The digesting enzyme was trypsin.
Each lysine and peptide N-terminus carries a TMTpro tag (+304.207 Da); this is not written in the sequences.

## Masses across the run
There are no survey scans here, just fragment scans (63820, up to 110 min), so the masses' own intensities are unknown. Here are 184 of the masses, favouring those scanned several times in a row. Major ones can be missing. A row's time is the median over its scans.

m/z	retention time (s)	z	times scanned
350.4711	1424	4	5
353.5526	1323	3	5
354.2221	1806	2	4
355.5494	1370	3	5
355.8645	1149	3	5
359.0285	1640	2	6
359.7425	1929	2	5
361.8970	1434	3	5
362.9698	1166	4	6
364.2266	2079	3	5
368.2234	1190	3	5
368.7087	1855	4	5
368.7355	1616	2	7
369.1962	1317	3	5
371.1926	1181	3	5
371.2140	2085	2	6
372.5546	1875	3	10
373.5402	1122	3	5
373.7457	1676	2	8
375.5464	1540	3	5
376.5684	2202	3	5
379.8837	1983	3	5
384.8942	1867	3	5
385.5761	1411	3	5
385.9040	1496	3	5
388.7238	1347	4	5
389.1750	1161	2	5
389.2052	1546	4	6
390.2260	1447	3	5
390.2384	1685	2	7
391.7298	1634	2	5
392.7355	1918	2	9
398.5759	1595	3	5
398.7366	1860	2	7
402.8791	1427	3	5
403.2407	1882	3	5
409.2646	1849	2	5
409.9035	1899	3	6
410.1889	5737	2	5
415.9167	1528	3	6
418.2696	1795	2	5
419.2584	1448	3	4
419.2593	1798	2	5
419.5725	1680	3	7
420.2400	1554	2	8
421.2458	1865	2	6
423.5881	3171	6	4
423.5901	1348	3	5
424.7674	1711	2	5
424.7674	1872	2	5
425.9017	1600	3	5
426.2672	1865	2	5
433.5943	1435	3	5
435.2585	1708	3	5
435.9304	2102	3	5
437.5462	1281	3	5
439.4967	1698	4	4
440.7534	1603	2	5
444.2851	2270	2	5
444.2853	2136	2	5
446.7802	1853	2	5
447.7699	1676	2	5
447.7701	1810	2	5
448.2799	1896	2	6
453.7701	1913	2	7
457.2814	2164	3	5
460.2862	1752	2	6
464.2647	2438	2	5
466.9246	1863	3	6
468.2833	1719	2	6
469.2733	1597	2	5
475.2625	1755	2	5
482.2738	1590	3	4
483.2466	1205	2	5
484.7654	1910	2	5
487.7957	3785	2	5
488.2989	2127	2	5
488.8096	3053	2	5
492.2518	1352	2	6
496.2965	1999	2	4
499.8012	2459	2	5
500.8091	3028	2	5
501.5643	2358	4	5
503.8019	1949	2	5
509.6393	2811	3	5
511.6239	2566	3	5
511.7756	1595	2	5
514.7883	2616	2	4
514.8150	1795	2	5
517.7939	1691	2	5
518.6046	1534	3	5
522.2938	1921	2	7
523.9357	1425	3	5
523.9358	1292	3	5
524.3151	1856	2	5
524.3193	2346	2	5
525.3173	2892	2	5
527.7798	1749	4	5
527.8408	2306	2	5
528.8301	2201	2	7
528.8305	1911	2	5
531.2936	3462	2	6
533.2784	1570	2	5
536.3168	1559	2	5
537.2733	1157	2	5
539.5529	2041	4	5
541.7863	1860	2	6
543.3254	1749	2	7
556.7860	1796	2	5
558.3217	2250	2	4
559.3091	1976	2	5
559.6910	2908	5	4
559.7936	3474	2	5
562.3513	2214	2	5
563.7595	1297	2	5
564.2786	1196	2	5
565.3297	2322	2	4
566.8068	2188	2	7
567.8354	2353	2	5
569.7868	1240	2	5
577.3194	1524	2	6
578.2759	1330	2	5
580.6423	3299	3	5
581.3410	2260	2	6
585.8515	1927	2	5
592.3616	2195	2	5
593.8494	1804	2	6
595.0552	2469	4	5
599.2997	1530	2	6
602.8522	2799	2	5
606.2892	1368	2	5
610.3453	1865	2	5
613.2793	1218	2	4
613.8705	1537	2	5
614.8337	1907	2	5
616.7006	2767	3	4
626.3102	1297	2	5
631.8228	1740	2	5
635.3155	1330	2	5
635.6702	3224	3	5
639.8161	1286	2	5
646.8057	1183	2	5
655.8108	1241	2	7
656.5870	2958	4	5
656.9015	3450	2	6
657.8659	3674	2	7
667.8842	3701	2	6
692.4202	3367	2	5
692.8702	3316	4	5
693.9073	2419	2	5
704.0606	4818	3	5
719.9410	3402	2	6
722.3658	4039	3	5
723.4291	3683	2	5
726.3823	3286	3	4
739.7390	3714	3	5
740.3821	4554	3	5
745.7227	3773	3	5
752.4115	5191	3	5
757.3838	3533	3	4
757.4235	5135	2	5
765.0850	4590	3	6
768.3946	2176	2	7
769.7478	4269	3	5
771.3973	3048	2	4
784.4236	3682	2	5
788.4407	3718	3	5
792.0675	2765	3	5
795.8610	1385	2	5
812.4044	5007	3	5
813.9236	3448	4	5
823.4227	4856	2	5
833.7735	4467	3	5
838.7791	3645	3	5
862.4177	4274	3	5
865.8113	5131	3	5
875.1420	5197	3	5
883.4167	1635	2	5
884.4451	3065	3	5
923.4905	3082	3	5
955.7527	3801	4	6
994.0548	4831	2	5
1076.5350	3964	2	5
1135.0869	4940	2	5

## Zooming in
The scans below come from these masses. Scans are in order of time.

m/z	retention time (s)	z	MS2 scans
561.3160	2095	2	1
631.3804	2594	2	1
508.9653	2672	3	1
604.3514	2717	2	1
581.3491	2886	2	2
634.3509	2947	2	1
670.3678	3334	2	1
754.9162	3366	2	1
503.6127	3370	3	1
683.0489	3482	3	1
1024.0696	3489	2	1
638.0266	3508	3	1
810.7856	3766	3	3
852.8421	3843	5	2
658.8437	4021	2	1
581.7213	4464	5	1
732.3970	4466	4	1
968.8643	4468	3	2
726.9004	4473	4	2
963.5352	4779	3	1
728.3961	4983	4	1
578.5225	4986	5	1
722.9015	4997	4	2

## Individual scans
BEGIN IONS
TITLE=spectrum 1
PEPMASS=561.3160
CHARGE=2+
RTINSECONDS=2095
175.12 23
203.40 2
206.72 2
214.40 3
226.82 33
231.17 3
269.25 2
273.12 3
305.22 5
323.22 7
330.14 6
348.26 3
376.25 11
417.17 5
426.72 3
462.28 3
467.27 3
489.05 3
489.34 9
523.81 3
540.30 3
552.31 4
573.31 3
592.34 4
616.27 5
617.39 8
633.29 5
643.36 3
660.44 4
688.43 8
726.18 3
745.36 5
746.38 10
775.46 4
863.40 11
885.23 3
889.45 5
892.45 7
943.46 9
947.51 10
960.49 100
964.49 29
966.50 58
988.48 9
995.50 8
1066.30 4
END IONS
Potential peptides: {"ALAGASGDR": "high, 99%"}
Identified fragments: y1 = 175.12, y2-NH3 = 273.12, intact tag = 305.22, y3-NH3 = 330.14, a1 = 348.26, b1 = 376.25, y4-NH3 = 417.17, b2 = 489.34, prec-H2O++ = 552.31, y7-NH3 = 616.27, b4 = 617.39, y7 = 633.29, a5 = 660.44, b5 = 688.43, y8 = 746.38, b6 = 775.46, b8 = 947.51

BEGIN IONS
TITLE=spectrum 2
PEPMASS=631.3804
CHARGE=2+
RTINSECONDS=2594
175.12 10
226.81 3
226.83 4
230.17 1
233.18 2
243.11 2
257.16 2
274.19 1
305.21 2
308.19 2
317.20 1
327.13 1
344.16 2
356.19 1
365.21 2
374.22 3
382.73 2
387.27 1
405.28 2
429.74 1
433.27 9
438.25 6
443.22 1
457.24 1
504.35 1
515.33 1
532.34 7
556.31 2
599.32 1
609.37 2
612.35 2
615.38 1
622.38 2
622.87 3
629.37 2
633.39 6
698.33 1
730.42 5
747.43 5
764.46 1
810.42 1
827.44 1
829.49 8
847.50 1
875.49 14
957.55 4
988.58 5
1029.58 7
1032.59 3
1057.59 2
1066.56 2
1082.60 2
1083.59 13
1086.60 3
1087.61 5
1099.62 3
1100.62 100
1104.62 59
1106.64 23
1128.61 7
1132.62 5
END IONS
Potential peptides: {"QVTNQIVR": "high, 99%"}
Identified fragments: y1 = 175.12, y2-NH3 = 257.16, y2 = 274.19, intact tag = 305.21, int. TNQ = 344.16, int. NQI = 356.19, y3 = 387.27, a1 = 405.28, b1 = 433.27, int. VTNQ = 443.22, int. TNQI = 457.24, a2 = 504.35, y4 = 515.33, b2 = 532.34, y5-NH3 = 612.35, b3-H2O = 615.38, prec-H2O++ = 622.38, prec-NH3++ = 622.87, y5 = 629.37, b3 = 633.39, y6 = 730.42, b4 = 747.43, y7 = 829.49, a5 = 847.50, b5 = 875.49, b6 = 988.58

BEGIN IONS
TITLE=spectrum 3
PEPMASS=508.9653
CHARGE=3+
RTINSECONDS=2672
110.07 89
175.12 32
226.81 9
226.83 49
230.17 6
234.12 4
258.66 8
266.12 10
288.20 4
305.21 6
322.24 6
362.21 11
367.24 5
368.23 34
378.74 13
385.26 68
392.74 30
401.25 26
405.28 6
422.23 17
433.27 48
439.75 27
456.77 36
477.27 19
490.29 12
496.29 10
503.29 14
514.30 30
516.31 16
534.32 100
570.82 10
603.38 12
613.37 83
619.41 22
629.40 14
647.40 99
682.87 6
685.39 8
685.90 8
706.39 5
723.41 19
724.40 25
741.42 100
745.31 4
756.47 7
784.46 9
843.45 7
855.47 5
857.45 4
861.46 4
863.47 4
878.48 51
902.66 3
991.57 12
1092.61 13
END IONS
Potential peptides: {"QTLHQVEPLR": "high, 99%"}
Identified fragments: H immonium = 110.07, y1 = 175.12, int. HQ = 266.12, y2 = 288.20, intact tag = 305.21, y6-H2O++ = 362.21, y3-H2O = 367.24, y3-NH3 = 368.23, y3 = 385.26, b4++ = 392.74, a1 = 405.28, b1 = 433.27, y7++ = 439.75, b5++ = 456.77, y8++ = 496.29, prec-NH3+++ = 503.29, y4 = 514.30, b2-H2O = 516.31, b2 = 534.32, b7++ = 570.82, y5 = 613.37, a3 = 619.41, b3-H2O = 629.40, b3 = 647.40, y6-H2O = 723.41, y6-NH3 = 724.40, y6 = 741.42, a4 = 756.47, b4 = 784.46, y7-NH3 = 861.46, y7 = 878.48, y8 = 991.57, y9 = 1092.61

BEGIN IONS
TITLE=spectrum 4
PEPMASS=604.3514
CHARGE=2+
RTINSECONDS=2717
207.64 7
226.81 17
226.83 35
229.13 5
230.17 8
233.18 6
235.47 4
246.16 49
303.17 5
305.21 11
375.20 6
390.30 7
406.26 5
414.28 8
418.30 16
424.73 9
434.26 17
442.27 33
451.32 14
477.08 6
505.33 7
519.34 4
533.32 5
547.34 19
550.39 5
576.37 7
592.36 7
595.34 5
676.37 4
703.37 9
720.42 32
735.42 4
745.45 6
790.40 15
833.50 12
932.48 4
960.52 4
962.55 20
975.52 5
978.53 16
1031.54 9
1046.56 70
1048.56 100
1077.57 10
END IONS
Potential peptides: {"ISSQIEAR": "high, 99%"}
Identified fragments: y2-NH3 = 229.13, y2 = 246.16, intact tag = 305.21, y3 = 375.20, a1 = 390.30, b1 = 418.30, b2 = 505.33, b3 = 592.36, prec-H2O++ = 595.34, y6 = 703.37, b4 = 720.42, y7 = 790.40, b5 = 833.50, b6 = 962.55

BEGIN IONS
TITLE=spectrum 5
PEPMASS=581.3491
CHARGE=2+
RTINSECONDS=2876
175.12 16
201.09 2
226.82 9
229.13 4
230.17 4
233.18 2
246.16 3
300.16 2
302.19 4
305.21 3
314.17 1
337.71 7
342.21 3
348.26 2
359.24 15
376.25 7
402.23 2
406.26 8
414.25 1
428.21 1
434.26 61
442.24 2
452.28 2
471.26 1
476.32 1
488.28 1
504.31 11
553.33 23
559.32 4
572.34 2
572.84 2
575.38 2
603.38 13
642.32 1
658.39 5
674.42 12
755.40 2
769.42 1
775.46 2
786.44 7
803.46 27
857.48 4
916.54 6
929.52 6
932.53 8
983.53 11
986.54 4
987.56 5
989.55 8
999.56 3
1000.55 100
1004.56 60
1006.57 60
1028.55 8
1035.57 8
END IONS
Potential peptides: {"AQVAELAR": "high, 99%"}
Identified fragments: y1 = 175.12, y2-NH3 = 229.13, y2 = 246.16, int. VAE = 300.16, intact tag = 305.21, int. AEL = 314.17, y3-NH3 = 342.21, a1 = 348.26, y3 = 359.24, b1 = 376.25, int. QVAE = 428.21, y4-NH3 = 471.26, a2 = 476.32, y4 = 488.28, b2 = 504.31, y5 = 559.32, prec-H2O++ = 572.34, prec-NH3++ = 572.84, a3 = 575.38, b3 = 603.38, y6 = 658.39, b4 = 674.42, y7-NH3 = 769.42, a5 = 775.46, y7 = 786.44, b5 = 803.46, b6 = 916.54

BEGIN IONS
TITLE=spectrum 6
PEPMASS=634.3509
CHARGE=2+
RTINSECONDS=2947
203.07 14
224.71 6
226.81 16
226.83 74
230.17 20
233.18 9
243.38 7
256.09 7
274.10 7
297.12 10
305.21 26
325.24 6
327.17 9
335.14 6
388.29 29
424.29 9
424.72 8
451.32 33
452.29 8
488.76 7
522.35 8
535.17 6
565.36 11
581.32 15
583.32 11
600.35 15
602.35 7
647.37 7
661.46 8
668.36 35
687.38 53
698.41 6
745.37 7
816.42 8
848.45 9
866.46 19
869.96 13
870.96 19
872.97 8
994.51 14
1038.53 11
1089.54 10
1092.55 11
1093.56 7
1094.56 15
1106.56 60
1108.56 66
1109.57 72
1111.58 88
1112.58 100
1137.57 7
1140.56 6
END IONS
Potential peptides: {"FESPTQVR": "high, 99%"}
Identified fragments: intact tag = 305.21, a1 = 424.29, b1 = 452.29, b2 = 581.32, y5-NH3 = 583.32, y5 = 600.35, b3 = 668.36, y6 = 687.38, y7 = 816.42, b5-H2O = 848.45, b5 = 866.46, b6 = 994.51

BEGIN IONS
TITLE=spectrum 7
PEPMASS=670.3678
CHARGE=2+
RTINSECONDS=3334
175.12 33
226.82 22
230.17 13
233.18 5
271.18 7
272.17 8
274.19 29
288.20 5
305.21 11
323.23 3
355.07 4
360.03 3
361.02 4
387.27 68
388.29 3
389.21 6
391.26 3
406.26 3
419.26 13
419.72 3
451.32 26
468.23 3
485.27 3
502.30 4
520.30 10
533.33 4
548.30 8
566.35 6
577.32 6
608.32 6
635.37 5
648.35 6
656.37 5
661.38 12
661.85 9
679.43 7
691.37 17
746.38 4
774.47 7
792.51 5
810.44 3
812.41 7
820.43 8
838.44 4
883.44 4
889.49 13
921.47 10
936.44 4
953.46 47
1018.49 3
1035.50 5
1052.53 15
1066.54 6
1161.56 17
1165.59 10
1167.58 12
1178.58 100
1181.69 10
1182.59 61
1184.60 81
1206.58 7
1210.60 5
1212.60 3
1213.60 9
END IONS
Potential peptides: {"NTGNFDVIR": "high, 99%"}
Identified fragments: y1 = 175.12, y2-NH3 = 271.18, y2 = 288.20, intact tag = 305.21, y3 = 387.27, a1 = 391.26, b1 = 419.26, y4-NH3 = 485.27, y4 = 502.30, b2 = 520.30, b3 = 577.32, prec-NH3++ = 661.85, b4 = 691.37, y6-NH3 = 746.38, a5 = 810.44, y7 = 820.43, b5 = 838.44, y8 = 921.47, b6-NH3 = 936.44, b6 = 953.46, b7-NH3 = 1035.50, b7 = 1052.53

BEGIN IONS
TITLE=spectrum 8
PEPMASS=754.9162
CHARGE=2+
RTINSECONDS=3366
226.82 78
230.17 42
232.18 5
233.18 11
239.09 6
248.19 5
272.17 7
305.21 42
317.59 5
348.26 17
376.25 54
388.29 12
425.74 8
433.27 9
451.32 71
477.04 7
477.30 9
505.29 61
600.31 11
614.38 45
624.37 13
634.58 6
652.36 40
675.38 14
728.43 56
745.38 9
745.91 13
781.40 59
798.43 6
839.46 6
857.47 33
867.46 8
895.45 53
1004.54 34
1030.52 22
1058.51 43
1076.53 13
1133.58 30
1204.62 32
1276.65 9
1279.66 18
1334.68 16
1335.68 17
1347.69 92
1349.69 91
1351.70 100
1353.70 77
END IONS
Potential peptides: {"AEFENYK": "high, 99%"}
Identified fragments: intact tag = 305.21, a1 = 348.26, b1 = 376.25, y1 = 451.32, a2 = 477.30, b2 = 505.29, y2 = 614.38, a3 = 624.37, b3 = 652.36, y3 = 728.43, prec-H2O++ = 745.91, b4 = 781.40, y4-H2O = 839.46, y4 = 857.47, a5 = 867.46, b5 = 895.45, y5 = 1004.54, a6 = 1030.52, b6 = 1058.51, y6 = 1133.58

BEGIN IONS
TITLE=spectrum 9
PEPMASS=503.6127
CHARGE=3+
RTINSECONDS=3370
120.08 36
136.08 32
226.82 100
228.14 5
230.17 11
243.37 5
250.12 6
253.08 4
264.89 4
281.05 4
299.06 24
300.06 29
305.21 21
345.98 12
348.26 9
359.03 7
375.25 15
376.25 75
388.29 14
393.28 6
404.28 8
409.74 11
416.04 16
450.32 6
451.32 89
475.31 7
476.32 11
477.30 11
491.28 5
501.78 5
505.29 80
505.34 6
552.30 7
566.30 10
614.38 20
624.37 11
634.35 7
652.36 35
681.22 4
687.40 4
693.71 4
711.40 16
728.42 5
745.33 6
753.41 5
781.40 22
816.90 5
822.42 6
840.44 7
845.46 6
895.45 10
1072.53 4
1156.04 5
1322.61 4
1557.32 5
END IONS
Same neutral mass as scan 8, in a different charge state and at about the same time. Recurring here: that scan's b1, b2, b3, b4, b5, y1, y2 and y3.
Potential peptides: {"AEFENYK": "high, 99%"}
Identified fragments: F immonium = 120.08, Y immonium = 136.08, intact tag = 305.21, a1 = 348.26, b1 = 376.25, y1 = 451.32, a2 = 477.30, b2 = 505.29, y2 = 614.38, a3 = 624.37, b3-H2O = 634.35, b3 = 652.36, y3-NH3 = 711.40, y3 = 728.42, a4 = 753.41, b4 = 781.40, y4-NH3 = 840.44, b5 = 895.45

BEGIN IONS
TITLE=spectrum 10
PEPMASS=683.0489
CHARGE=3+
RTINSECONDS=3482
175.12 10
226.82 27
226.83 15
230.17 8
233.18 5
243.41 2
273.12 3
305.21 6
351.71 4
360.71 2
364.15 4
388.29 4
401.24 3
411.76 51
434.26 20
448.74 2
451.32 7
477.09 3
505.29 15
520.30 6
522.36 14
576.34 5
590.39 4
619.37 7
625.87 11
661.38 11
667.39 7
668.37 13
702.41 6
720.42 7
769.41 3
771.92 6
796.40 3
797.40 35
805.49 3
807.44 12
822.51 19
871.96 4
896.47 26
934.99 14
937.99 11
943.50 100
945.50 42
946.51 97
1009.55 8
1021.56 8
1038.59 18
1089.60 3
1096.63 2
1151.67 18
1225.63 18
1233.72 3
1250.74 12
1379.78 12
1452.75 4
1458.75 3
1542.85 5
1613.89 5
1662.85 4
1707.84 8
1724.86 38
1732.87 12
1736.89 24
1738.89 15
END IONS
Potential peptides: {"EAYEVLTDSQKR": "high, 99%"}
Identified fragments: y1 = 175.12, intact tag = 305.21, int. AYE = 364.15, y4++ = 411.76, b1 = 434.26, b2 = 505.29, y7++ = 576.34, y2-NH3 = 590.39, y8++ = 625.87, a4 = 769.41, y10++ = 771.92, b4 = 797.40, y4-NH3 = 805.49, y11++ = 807.44, y4 = 822.51, b5 = 896.47, b6 = 1009.55, y6-NH3 = 1021.56, y6 = 1038.59, y7 = 1151.67, b8 = 1225.63, y8-NH3 = 1233.72, y8 = 1250.74, y9 = 1379.78, y10 = 1542.85, y11 = 1613.89

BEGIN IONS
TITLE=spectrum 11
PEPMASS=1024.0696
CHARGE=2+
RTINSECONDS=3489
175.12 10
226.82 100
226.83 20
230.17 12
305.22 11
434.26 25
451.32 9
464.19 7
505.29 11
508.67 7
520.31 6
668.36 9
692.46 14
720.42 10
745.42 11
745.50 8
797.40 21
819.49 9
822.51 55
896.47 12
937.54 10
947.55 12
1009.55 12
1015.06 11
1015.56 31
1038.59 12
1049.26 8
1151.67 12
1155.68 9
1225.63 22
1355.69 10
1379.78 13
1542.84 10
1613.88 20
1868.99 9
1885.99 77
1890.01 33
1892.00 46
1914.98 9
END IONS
The same neutral mass as scan 10, at another charge and at about the same time. The peaks in common include scan 10's b8, y1, y4, y6, y7, y9, y10 and y11.
Potential peptides: {"EAYEVLTDSQKR": "high, 99%"}
Identified fragments: y1 = 175.12, intact tag = 305.22, b1 = 434.26, b2 = 505.29, b3 = 668.36, b4 = 797.40, y4 = 822.51, b5 = 896.47, y5 = 937.54, b6 = 1009.55, prec-H2O++ = 1015.06, prec-NH3++ = 1015.56, y6 = 1038.59, y7 = 1151.67, b8 = 1225.63, y9 = 1379.78, y10 = 1542.84, y11 = 1613.88

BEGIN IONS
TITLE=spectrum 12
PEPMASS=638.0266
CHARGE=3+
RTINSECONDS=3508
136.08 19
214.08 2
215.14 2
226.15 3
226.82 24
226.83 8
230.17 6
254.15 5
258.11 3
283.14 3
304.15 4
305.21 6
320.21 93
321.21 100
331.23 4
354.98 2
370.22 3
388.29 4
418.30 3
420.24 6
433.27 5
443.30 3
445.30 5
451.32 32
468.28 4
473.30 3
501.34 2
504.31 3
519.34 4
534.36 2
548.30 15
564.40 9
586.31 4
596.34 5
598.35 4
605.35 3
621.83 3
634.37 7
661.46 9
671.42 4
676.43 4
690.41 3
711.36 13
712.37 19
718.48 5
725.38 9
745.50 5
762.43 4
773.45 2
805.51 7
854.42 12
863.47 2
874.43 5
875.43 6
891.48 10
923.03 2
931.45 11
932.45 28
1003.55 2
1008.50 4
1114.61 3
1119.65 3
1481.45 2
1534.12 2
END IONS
Potential peptides: {"YQEEPGVSGPLK": "high, 99%"}
Identified fragments: Y immonium = 136.08, int. PGV = 254.15, intact tag = 305.21, y3++ = 331.23, y1 = 451.32, b1 = 468.28, y2 = 564.40, b2 = 596.34, y3 = 661.46, y4 = 718.48, b3 = 725.38, y5 = 805.51, b4 = 854.42, b6 = 1008.50

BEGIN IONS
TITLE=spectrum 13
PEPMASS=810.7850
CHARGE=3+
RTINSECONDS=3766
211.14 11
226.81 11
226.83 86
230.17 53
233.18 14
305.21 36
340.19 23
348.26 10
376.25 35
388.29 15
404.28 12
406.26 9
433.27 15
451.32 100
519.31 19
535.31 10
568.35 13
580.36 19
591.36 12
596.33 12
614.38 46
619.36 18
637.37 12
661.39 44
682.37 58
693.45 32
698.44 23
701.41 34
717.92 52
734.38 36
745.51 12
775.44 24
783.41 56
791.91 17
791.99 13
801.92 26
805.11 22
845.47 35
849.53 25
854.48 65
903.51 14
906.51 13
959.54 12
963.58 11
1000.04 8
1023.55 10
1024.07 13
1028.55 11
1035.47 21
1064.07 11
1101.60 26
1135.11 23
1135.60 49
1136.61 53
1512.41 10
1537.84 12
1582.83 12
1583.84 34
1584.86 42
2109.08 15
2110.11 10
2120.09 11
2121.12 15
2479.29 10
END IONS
Potential peptides: {"AGWN(deam)DADKNGVLEK": "high, 99%"}
Identified fragments: intact tag = 305.21, a1 = 348.26, b1 = 376.25, b2 = 433.27, y1 = 451.32, y2 = 580.36, a3 = 591.36, b3 = 619.36, y3 = 693.45, y7++ = 698.44, b4 = 734.38, prec-NH3+++ = 805.11, y5 = 849.53, y11++ = 906.51, y6 = 963.58, b7 = 1035.47

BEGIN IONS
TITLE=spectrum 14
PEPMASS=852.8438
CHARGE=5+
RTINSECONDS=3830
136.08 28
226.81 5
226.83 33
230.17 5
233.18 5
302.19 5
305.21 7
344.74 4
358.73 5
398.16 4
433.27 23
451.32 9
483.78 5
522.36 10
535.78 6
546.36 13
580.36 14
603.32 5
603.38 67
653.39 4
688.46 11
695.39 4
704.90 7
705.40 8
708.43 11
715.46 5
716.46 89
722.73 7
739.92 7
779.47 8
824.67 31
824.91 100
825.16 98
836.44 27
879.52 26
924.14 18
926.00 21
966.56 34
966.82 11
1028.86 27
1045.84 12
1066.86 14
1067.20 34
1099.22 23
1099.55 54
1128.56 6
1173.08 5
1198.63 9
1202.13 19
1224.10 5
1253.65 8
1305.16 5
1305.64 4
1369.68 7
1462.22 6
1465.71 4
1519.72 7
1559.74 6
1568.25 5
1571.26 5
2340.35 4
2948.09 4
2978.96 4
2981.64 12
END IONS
Potential peptides: {"QIGIYSPNGQQYTPQDREQVAYYKEDEK": "fairly high, 90%"}
Identified fragments: Y immonium = 136.08, intact tag = 305.21, b1 = 433.27, y1 = 451.32, b2 = 546.36, y2 = 580.36, b3 = 603.38, a4 = 688.46, y3 = 695.39, b4 = 716.46, y12+++ = 722.73, b5 = 879.52, y17+++ = 924.14, b6 = 966.56, y18+++ = 966.82, y15++ = 1253.65

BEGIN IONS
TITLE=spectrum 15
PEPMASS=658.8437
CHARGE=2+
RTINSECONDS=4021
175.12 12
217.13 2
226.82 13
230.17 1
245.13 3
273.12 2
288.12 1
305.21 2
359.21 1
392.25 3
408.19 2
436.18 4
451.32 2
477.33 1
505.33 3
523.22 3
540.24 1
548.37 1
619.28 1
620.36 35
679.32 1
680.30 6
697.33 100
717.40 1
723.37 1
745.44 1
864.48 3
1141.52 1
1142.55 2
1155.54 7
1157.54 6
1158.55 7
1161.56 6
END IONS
Potential peptides: {"SLDPFYDR": "high, 98%"}
Identified fragments: y1 = 175.12, int. PF-CO = 217.13, int. PF = 245.13, y2-NH3 = 273.12, intact tag = 305.21, b1 = 392.25, int. PFY = 408.19, y3-NH3 = 436.18, a2 = 477.33, b2 = 505.33, int. DPFY = 523.22, b3 = 620.36, y5-H2O = 679.32, y5-NH3 = 680.30, y5 = 697.33, b4 = 717.40, b5 = 864.48, b7 = 1142.55

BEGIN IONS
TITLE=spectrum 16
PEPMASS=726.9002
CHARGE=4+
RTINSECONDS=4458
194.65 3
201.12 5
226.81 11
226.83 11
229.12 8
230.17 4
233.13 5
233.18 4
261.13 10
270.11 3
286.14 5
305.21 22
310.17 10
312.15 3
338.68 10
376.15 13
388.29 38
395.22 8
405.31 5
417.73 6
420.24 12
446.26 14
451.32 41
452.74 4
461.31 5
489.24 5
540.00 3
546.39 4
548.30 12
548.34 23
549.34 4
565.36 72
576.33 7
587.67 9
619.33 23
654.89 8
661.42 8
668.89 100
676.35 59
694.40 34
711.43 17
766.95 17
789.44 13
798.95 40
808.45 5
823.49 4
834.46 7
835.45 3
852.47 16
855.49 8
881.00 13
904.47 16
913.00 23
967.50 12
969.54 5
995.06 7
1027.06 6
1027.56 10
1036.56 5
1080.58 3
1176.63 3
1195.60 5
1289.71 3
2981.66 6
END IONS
Potential peptides: {"DQAGIDKIM(ox)IDLDGTENK": "high, 99%"}
Identified fragments: int. ID-CO = 201.12, int. ID = 229.12, int. IM(ox)-CO = 233.13, int. IM(ox) = 261.13, int. GID = 286.14, intact tag = 305.21, int. M(ox)ID = 376.15, y5-H2O++ = 417.73, b1 = 420.24, y1 = 451.32, int. IM(ox)ID = 489.24, int. KI = 546.39, b2 = 548.30, y2 = 565.36, b3 = 619.33, int. IDK = 661.42, b7++ = 668.89, b4 = 676.35, y3 = 694.40, b5 = 789.44, b9++ = 798.95, int. DKIM(ox) = 808.45, y5-H2O = 834.46, y5-NH3 = 835.45, y5 = 852.47, b10++ = 855.49, b6 = 904.47, b11++ = 913.00, y6 = 967.50, b12++ = 969.54, b13++ = 1027.06, b13++ M+1 = 1027.56, y7 = 1080.58, y8 = 1195.60

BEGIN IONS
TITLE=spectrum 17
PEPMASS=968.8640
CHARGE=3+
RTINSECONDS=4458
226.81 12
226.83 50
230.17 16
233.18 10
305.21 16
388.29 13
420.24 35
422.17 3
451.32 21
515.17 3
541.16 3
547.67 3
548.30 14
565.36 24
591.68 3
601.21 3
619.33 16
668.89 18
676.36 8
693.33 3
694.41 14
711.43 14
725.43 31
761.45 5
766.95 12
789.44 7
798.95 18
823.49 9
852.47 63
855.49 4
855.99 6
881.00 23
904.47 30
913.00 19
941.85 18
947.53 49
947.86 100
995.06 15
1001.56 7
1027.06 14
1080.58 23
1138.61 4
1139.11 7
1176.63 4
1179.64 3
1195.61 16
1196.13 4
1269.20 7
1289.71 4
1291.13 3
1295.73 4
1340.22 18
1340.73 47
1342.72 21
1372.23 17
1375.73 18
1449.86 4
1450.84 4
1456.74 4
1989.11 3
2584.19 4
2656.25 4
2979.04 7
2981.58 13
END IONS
The same neutral mass as scan 16, in a different charge state and at about the same time. Shared peaks include that scan's b11++, b13++, y1, y2, y3, y5, y7 and y8.
Potential peptides: {"DQAGIDKIM(ox)IDLDGTENK": "high, 99%"}
Identified fragments: intact tag = 305.21, b1 = 420.24, y1 = 451.32, b2 = 548.30, y2 = 565.36, b3 = 619.33, b7++ = 668.89, b4 = 676.36, y3 = 694.41, b8++ = 725.43, a5 = 761.45, b5 = 789.44, b9++ = 798.95, y5 = 852.47, b10++ = 855.49, b10++ M+1 = 855.99, b6 = 904.47, b11++ = 913.00, prec-CH4SO+++ = 947.53, prec-CH4SO+++ M+1 = 947.86, b13++ = 1027.06, y7 = 1080.58, y8 = 1195.61, b8 = 1449.86, b13-CH4SO = 1989.11

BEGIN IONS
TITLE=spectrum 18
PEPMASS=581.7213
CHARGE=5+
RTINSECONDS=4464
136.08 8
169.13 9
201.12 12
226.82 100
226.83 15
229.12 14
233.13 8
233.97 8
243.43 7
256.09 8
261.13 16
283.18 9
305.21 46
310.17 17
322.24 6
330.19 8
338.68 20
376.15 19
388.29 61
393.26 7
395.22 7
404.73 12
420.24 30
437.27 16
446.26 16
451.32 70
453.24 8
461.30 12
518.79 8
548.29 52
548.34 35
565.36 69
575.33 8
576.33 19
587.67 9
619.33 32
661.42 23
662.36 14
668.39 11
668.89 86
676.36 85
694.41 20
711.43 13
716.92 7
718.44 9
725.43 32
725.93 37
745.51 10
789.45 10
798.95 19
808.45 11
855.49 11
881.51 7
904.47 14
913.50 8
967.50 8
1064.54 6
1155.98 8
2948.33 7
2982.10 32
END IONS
The same neutral mass as scan 17, in a different charge state and at about the same time. The peaks in common include scan 17's b6, b7++, b8++, b9++, b10++, y1, y2 and y3.
Potential peptides: {"DQAGIDKIM(ox)IDLDGTENK": "high, 99%"}
Identified fragments: int. ID-CO = 201.12, int. ID = 229.12, int. IM(ox)-CO = 233.13, int. IM(ox) = 261.13, y2++ = 283.18, intact tag = 305.21, int. M(ox)ID = 376.15, b1 = 420.24, y1 = 451.32, y2-NH3 = 548.34, y2 = 565.36, b3 = 619.33, int. IDK = 661.42, b7++ = 668.89, b4 = 676.36, y3 = 694.41, b8-NH3++ = 716.92, int. GIDK = 718.44, b8++ = 725.43, b8++ M+1 = 725.93, b5 = 789.45, b9++ = 798.95, int. DKIM(ox) = 808.45, b10++ = 855.49, b6 = 904.47, y6 = 967.50

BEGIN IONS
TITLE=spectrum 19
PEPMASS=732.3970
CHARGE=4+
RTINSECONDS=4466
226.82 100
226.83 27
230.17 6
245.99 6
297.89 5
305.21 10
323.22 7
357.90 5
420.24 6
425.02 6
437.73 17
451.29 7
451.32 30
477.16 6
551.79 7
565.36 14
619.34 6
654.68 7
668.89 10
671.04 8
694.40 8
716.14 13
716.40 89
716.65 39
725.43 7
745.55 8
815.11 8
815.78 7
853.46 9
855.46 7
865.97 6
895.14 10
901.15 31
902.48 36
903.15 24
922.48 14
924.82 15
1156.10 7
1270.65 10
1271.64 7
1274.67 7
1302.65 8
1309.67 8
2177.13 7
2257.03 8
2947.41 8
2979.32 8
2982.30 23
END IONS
Compared with scan 16, this peptide measures about 21.99 Da heavier. Recurring here: scan 16's b1, b3, b7++, y1 and y2. Moved by the same mass: scan 16's y3 to 716.40.
Potential peptides: {"DQAGIDKIM(ox)IDLDGTENK, carrying a sodium ion in place of a proton (+21.982 Da) at an undetermined site": "fairly high, 90%"}
Identified fragments: intact tag = 305.21, b1 = 420.24, y5++ = 437.73, y1 = 451.32, y7++ = 551.79, y2 = 565.36, b3 = 619.34, b7++ = 668.89, y3 = 716.40, b8++ = 725.43

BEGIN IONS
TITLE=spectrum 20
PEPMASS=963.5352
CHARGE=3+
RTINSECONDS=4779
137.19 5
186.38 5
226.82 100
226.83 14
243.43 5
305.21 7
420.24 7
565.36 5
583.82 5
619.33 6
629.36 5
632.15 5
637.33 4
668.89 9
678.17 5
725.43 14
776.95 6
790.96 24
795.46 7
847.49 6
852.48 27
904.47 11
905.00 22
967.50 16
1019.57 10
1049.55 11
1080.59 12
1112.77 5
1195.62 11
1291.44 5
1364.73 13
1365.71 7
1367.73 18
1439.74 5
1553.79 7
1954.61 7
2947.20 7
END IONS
Against scan 18, the neutral mass is about 15.99 Da lighter. Recurring here: scan 18's b1, b3, b6, b7++, b8++, y2 and y6. Shifted by that mass, divided by the ion's charge: that scan's b9++ to 790.96, b10++ to 847.49.
Potential peptides: {"DQAGIDKIMIDLDGTENK": "high, 99%"}
Identified fragments: intact tag = 305.21, b1 = 420.24, y2 = 565.36, b3 = 619.33, b7++ = 668.89, b8++ = 725.43, b9++ = 790.96, y4 = 795.46, b10++ = 847.49, y5 = 852.48, b6 = 904.47, b11++ = 905.00, y6 = 967.50, y7 = 1080.59, y8 = 1195.62, y10 = 1439.74

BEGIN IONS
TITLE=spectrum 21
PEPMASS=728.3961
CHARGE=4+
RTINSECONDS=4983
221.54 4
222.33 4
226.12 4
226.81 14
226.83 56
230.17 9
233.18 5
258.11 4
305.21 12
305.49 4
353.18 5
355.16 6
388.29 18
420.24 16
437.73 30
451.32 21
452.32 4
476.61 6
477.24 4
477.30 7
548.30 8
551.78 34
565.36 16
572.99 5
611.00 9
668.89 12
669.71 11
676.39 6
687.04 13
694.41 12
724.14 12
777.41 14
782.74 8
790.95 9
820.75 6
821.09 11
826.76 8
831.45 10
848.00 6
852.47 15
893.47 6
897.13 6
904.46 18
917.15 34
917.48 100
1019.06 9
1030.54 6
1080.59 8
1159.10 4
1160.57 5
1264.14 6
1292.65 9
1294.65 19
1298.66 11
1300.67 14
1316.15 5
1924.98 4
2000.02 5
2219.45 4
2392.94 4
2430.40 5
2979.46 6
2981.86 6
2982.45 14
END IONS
Against scan 19, the neutral mass is about 16.00 Da lighter. The peaks in common include that scan's b1, b7++, y1, y2, y5++ and y7++.
Potential peptides: {"DQAGIDKIMIDLDGTENK plus a sodium ion in place of a proton (+21.982 Da), site not determined": "fairly high, 90%"}
Identified fragments: intact tag = 305.21, b1 = 420.24, y5++ = 437.73, y1 = 451.32, b2 = 548.30, y7++ = 551.78, y2 = 565.36, b7++ = 668.89, y12+++ = 669.71, prec-NH3++++ = 724.14, b9++ = 790.95, b6 = 904.46, b13++ = 1019.06

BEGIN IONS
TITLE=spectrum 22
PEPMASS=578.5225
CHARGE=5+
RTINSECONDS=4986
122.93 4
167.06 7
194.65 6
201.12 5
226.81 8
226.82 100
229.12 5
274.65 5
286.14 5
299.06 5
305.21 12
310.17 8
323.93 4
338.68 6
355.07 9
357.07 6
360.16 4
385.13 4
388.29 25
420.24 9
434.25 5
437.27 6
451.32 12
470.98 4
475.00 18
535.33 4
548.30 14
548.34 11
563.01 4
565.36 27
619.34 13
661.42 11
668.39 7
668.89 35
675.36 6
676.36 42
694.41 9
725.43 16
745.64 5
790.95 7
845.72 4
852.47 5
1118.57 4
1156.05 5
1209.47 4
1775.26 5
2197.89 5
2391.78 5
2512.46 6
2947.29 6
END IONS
Same neutral mass as scan 20, at another charge, but 3 min later. The peaks in common include that scan's b1, b3, b7++, b8++, b9++, y2 and y5.
Potential peptides: {"DQAGIDKIMIDLDGTENK": "high, 99%"}
Identified fragments: int. GID = 286.14, intact tag = 305.21, int. MID = 360.16, b1 = 420.24, y1 = 451.32, b2 = 548.30, y2-NH3 = 548.34, y2 = 565.36, b3 = 619.34, int. IDK = 661.42, b7++ = 668.89, b4 = 676.36, y3 = 694.41, b8++ = 725.43, b9++ = 790.95, y5 = 852.47

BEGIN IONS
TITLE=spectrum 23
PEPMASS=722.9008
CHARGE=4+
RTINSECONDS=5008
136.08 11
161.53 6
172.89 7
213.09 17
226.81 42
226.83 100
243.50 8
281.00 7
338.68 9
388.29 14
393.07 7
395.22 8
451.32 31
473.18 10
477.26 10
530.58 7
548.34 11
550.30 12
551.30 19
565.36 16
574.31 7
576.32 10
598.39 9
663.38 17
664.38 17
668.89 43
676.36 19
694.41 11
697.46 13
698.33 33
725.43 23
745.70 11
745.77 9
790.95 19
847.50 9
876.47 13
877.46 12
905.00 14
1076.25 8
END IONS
The same neutral mass as scan 22, at another charge and at about the same time. Shared peaks include that scan's b4, b7++, b8++, b9++, y1 and y2.
Potential peptides: {"DQAGIDKIMIDLDGTENK": "high, 99%"}
Identified fragments: y1 = 451.32, y2-NH3 = 548.34, y2 = 565.36, b7++ = 668.89, b4 = 676.36, b8++ = 725.43, b9++ = 790.95, b10++ = 847.50, b11++ = 905.00

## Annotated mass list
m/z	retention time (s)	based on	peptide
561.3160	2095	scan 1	ALAGASGDR
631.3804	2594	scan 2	QVTNQIVR
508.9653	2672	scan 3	QTLHQVEPLR
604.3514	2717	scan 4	ISSQIEAR
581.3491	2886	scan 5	AQVAELAR
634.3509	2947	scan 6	FESPTQVR
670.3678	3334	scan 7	NTGNFDVIR
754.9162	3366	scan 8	AEFENYK
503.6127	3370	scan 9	AEFENYK
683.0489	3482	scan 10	EAYEVLTDSQKR
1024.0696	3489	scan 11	EAYEVLTDSQKR
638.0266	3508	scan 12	YQEEPGVSGPLK
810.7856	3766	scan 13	AGWN(deam)DADKNGVLEK
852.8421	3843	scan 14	QIGIYSPNGQQYTPQDREQVAYYKEDEK
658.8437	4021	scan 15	SLDPFYDR
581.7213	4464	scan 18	DQAGIDKIM(ox)IDLDGTENK
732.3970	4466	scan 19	DQAGIDKIM(ox)IDLDGTENK + a sodium ion in place of a proton (+21.982 Da) (site open)
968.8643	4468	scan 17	DQAGIDKIM(ox)IDLDGTENK
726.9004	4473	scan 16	DQAGIDKIM(ox)IDLDGTENK
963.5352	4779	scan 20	DQAGIDKIMIDLDGTENK
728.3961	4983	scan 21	DQAGIDKIMIDLDGTENK with a sodium ion in place of a proton (+21.982 Da); the site is not settled
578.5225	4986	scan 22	DQAGIDKIMIDLDGTENK
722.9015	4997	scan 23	DQAGIDKIMIDLDGTENK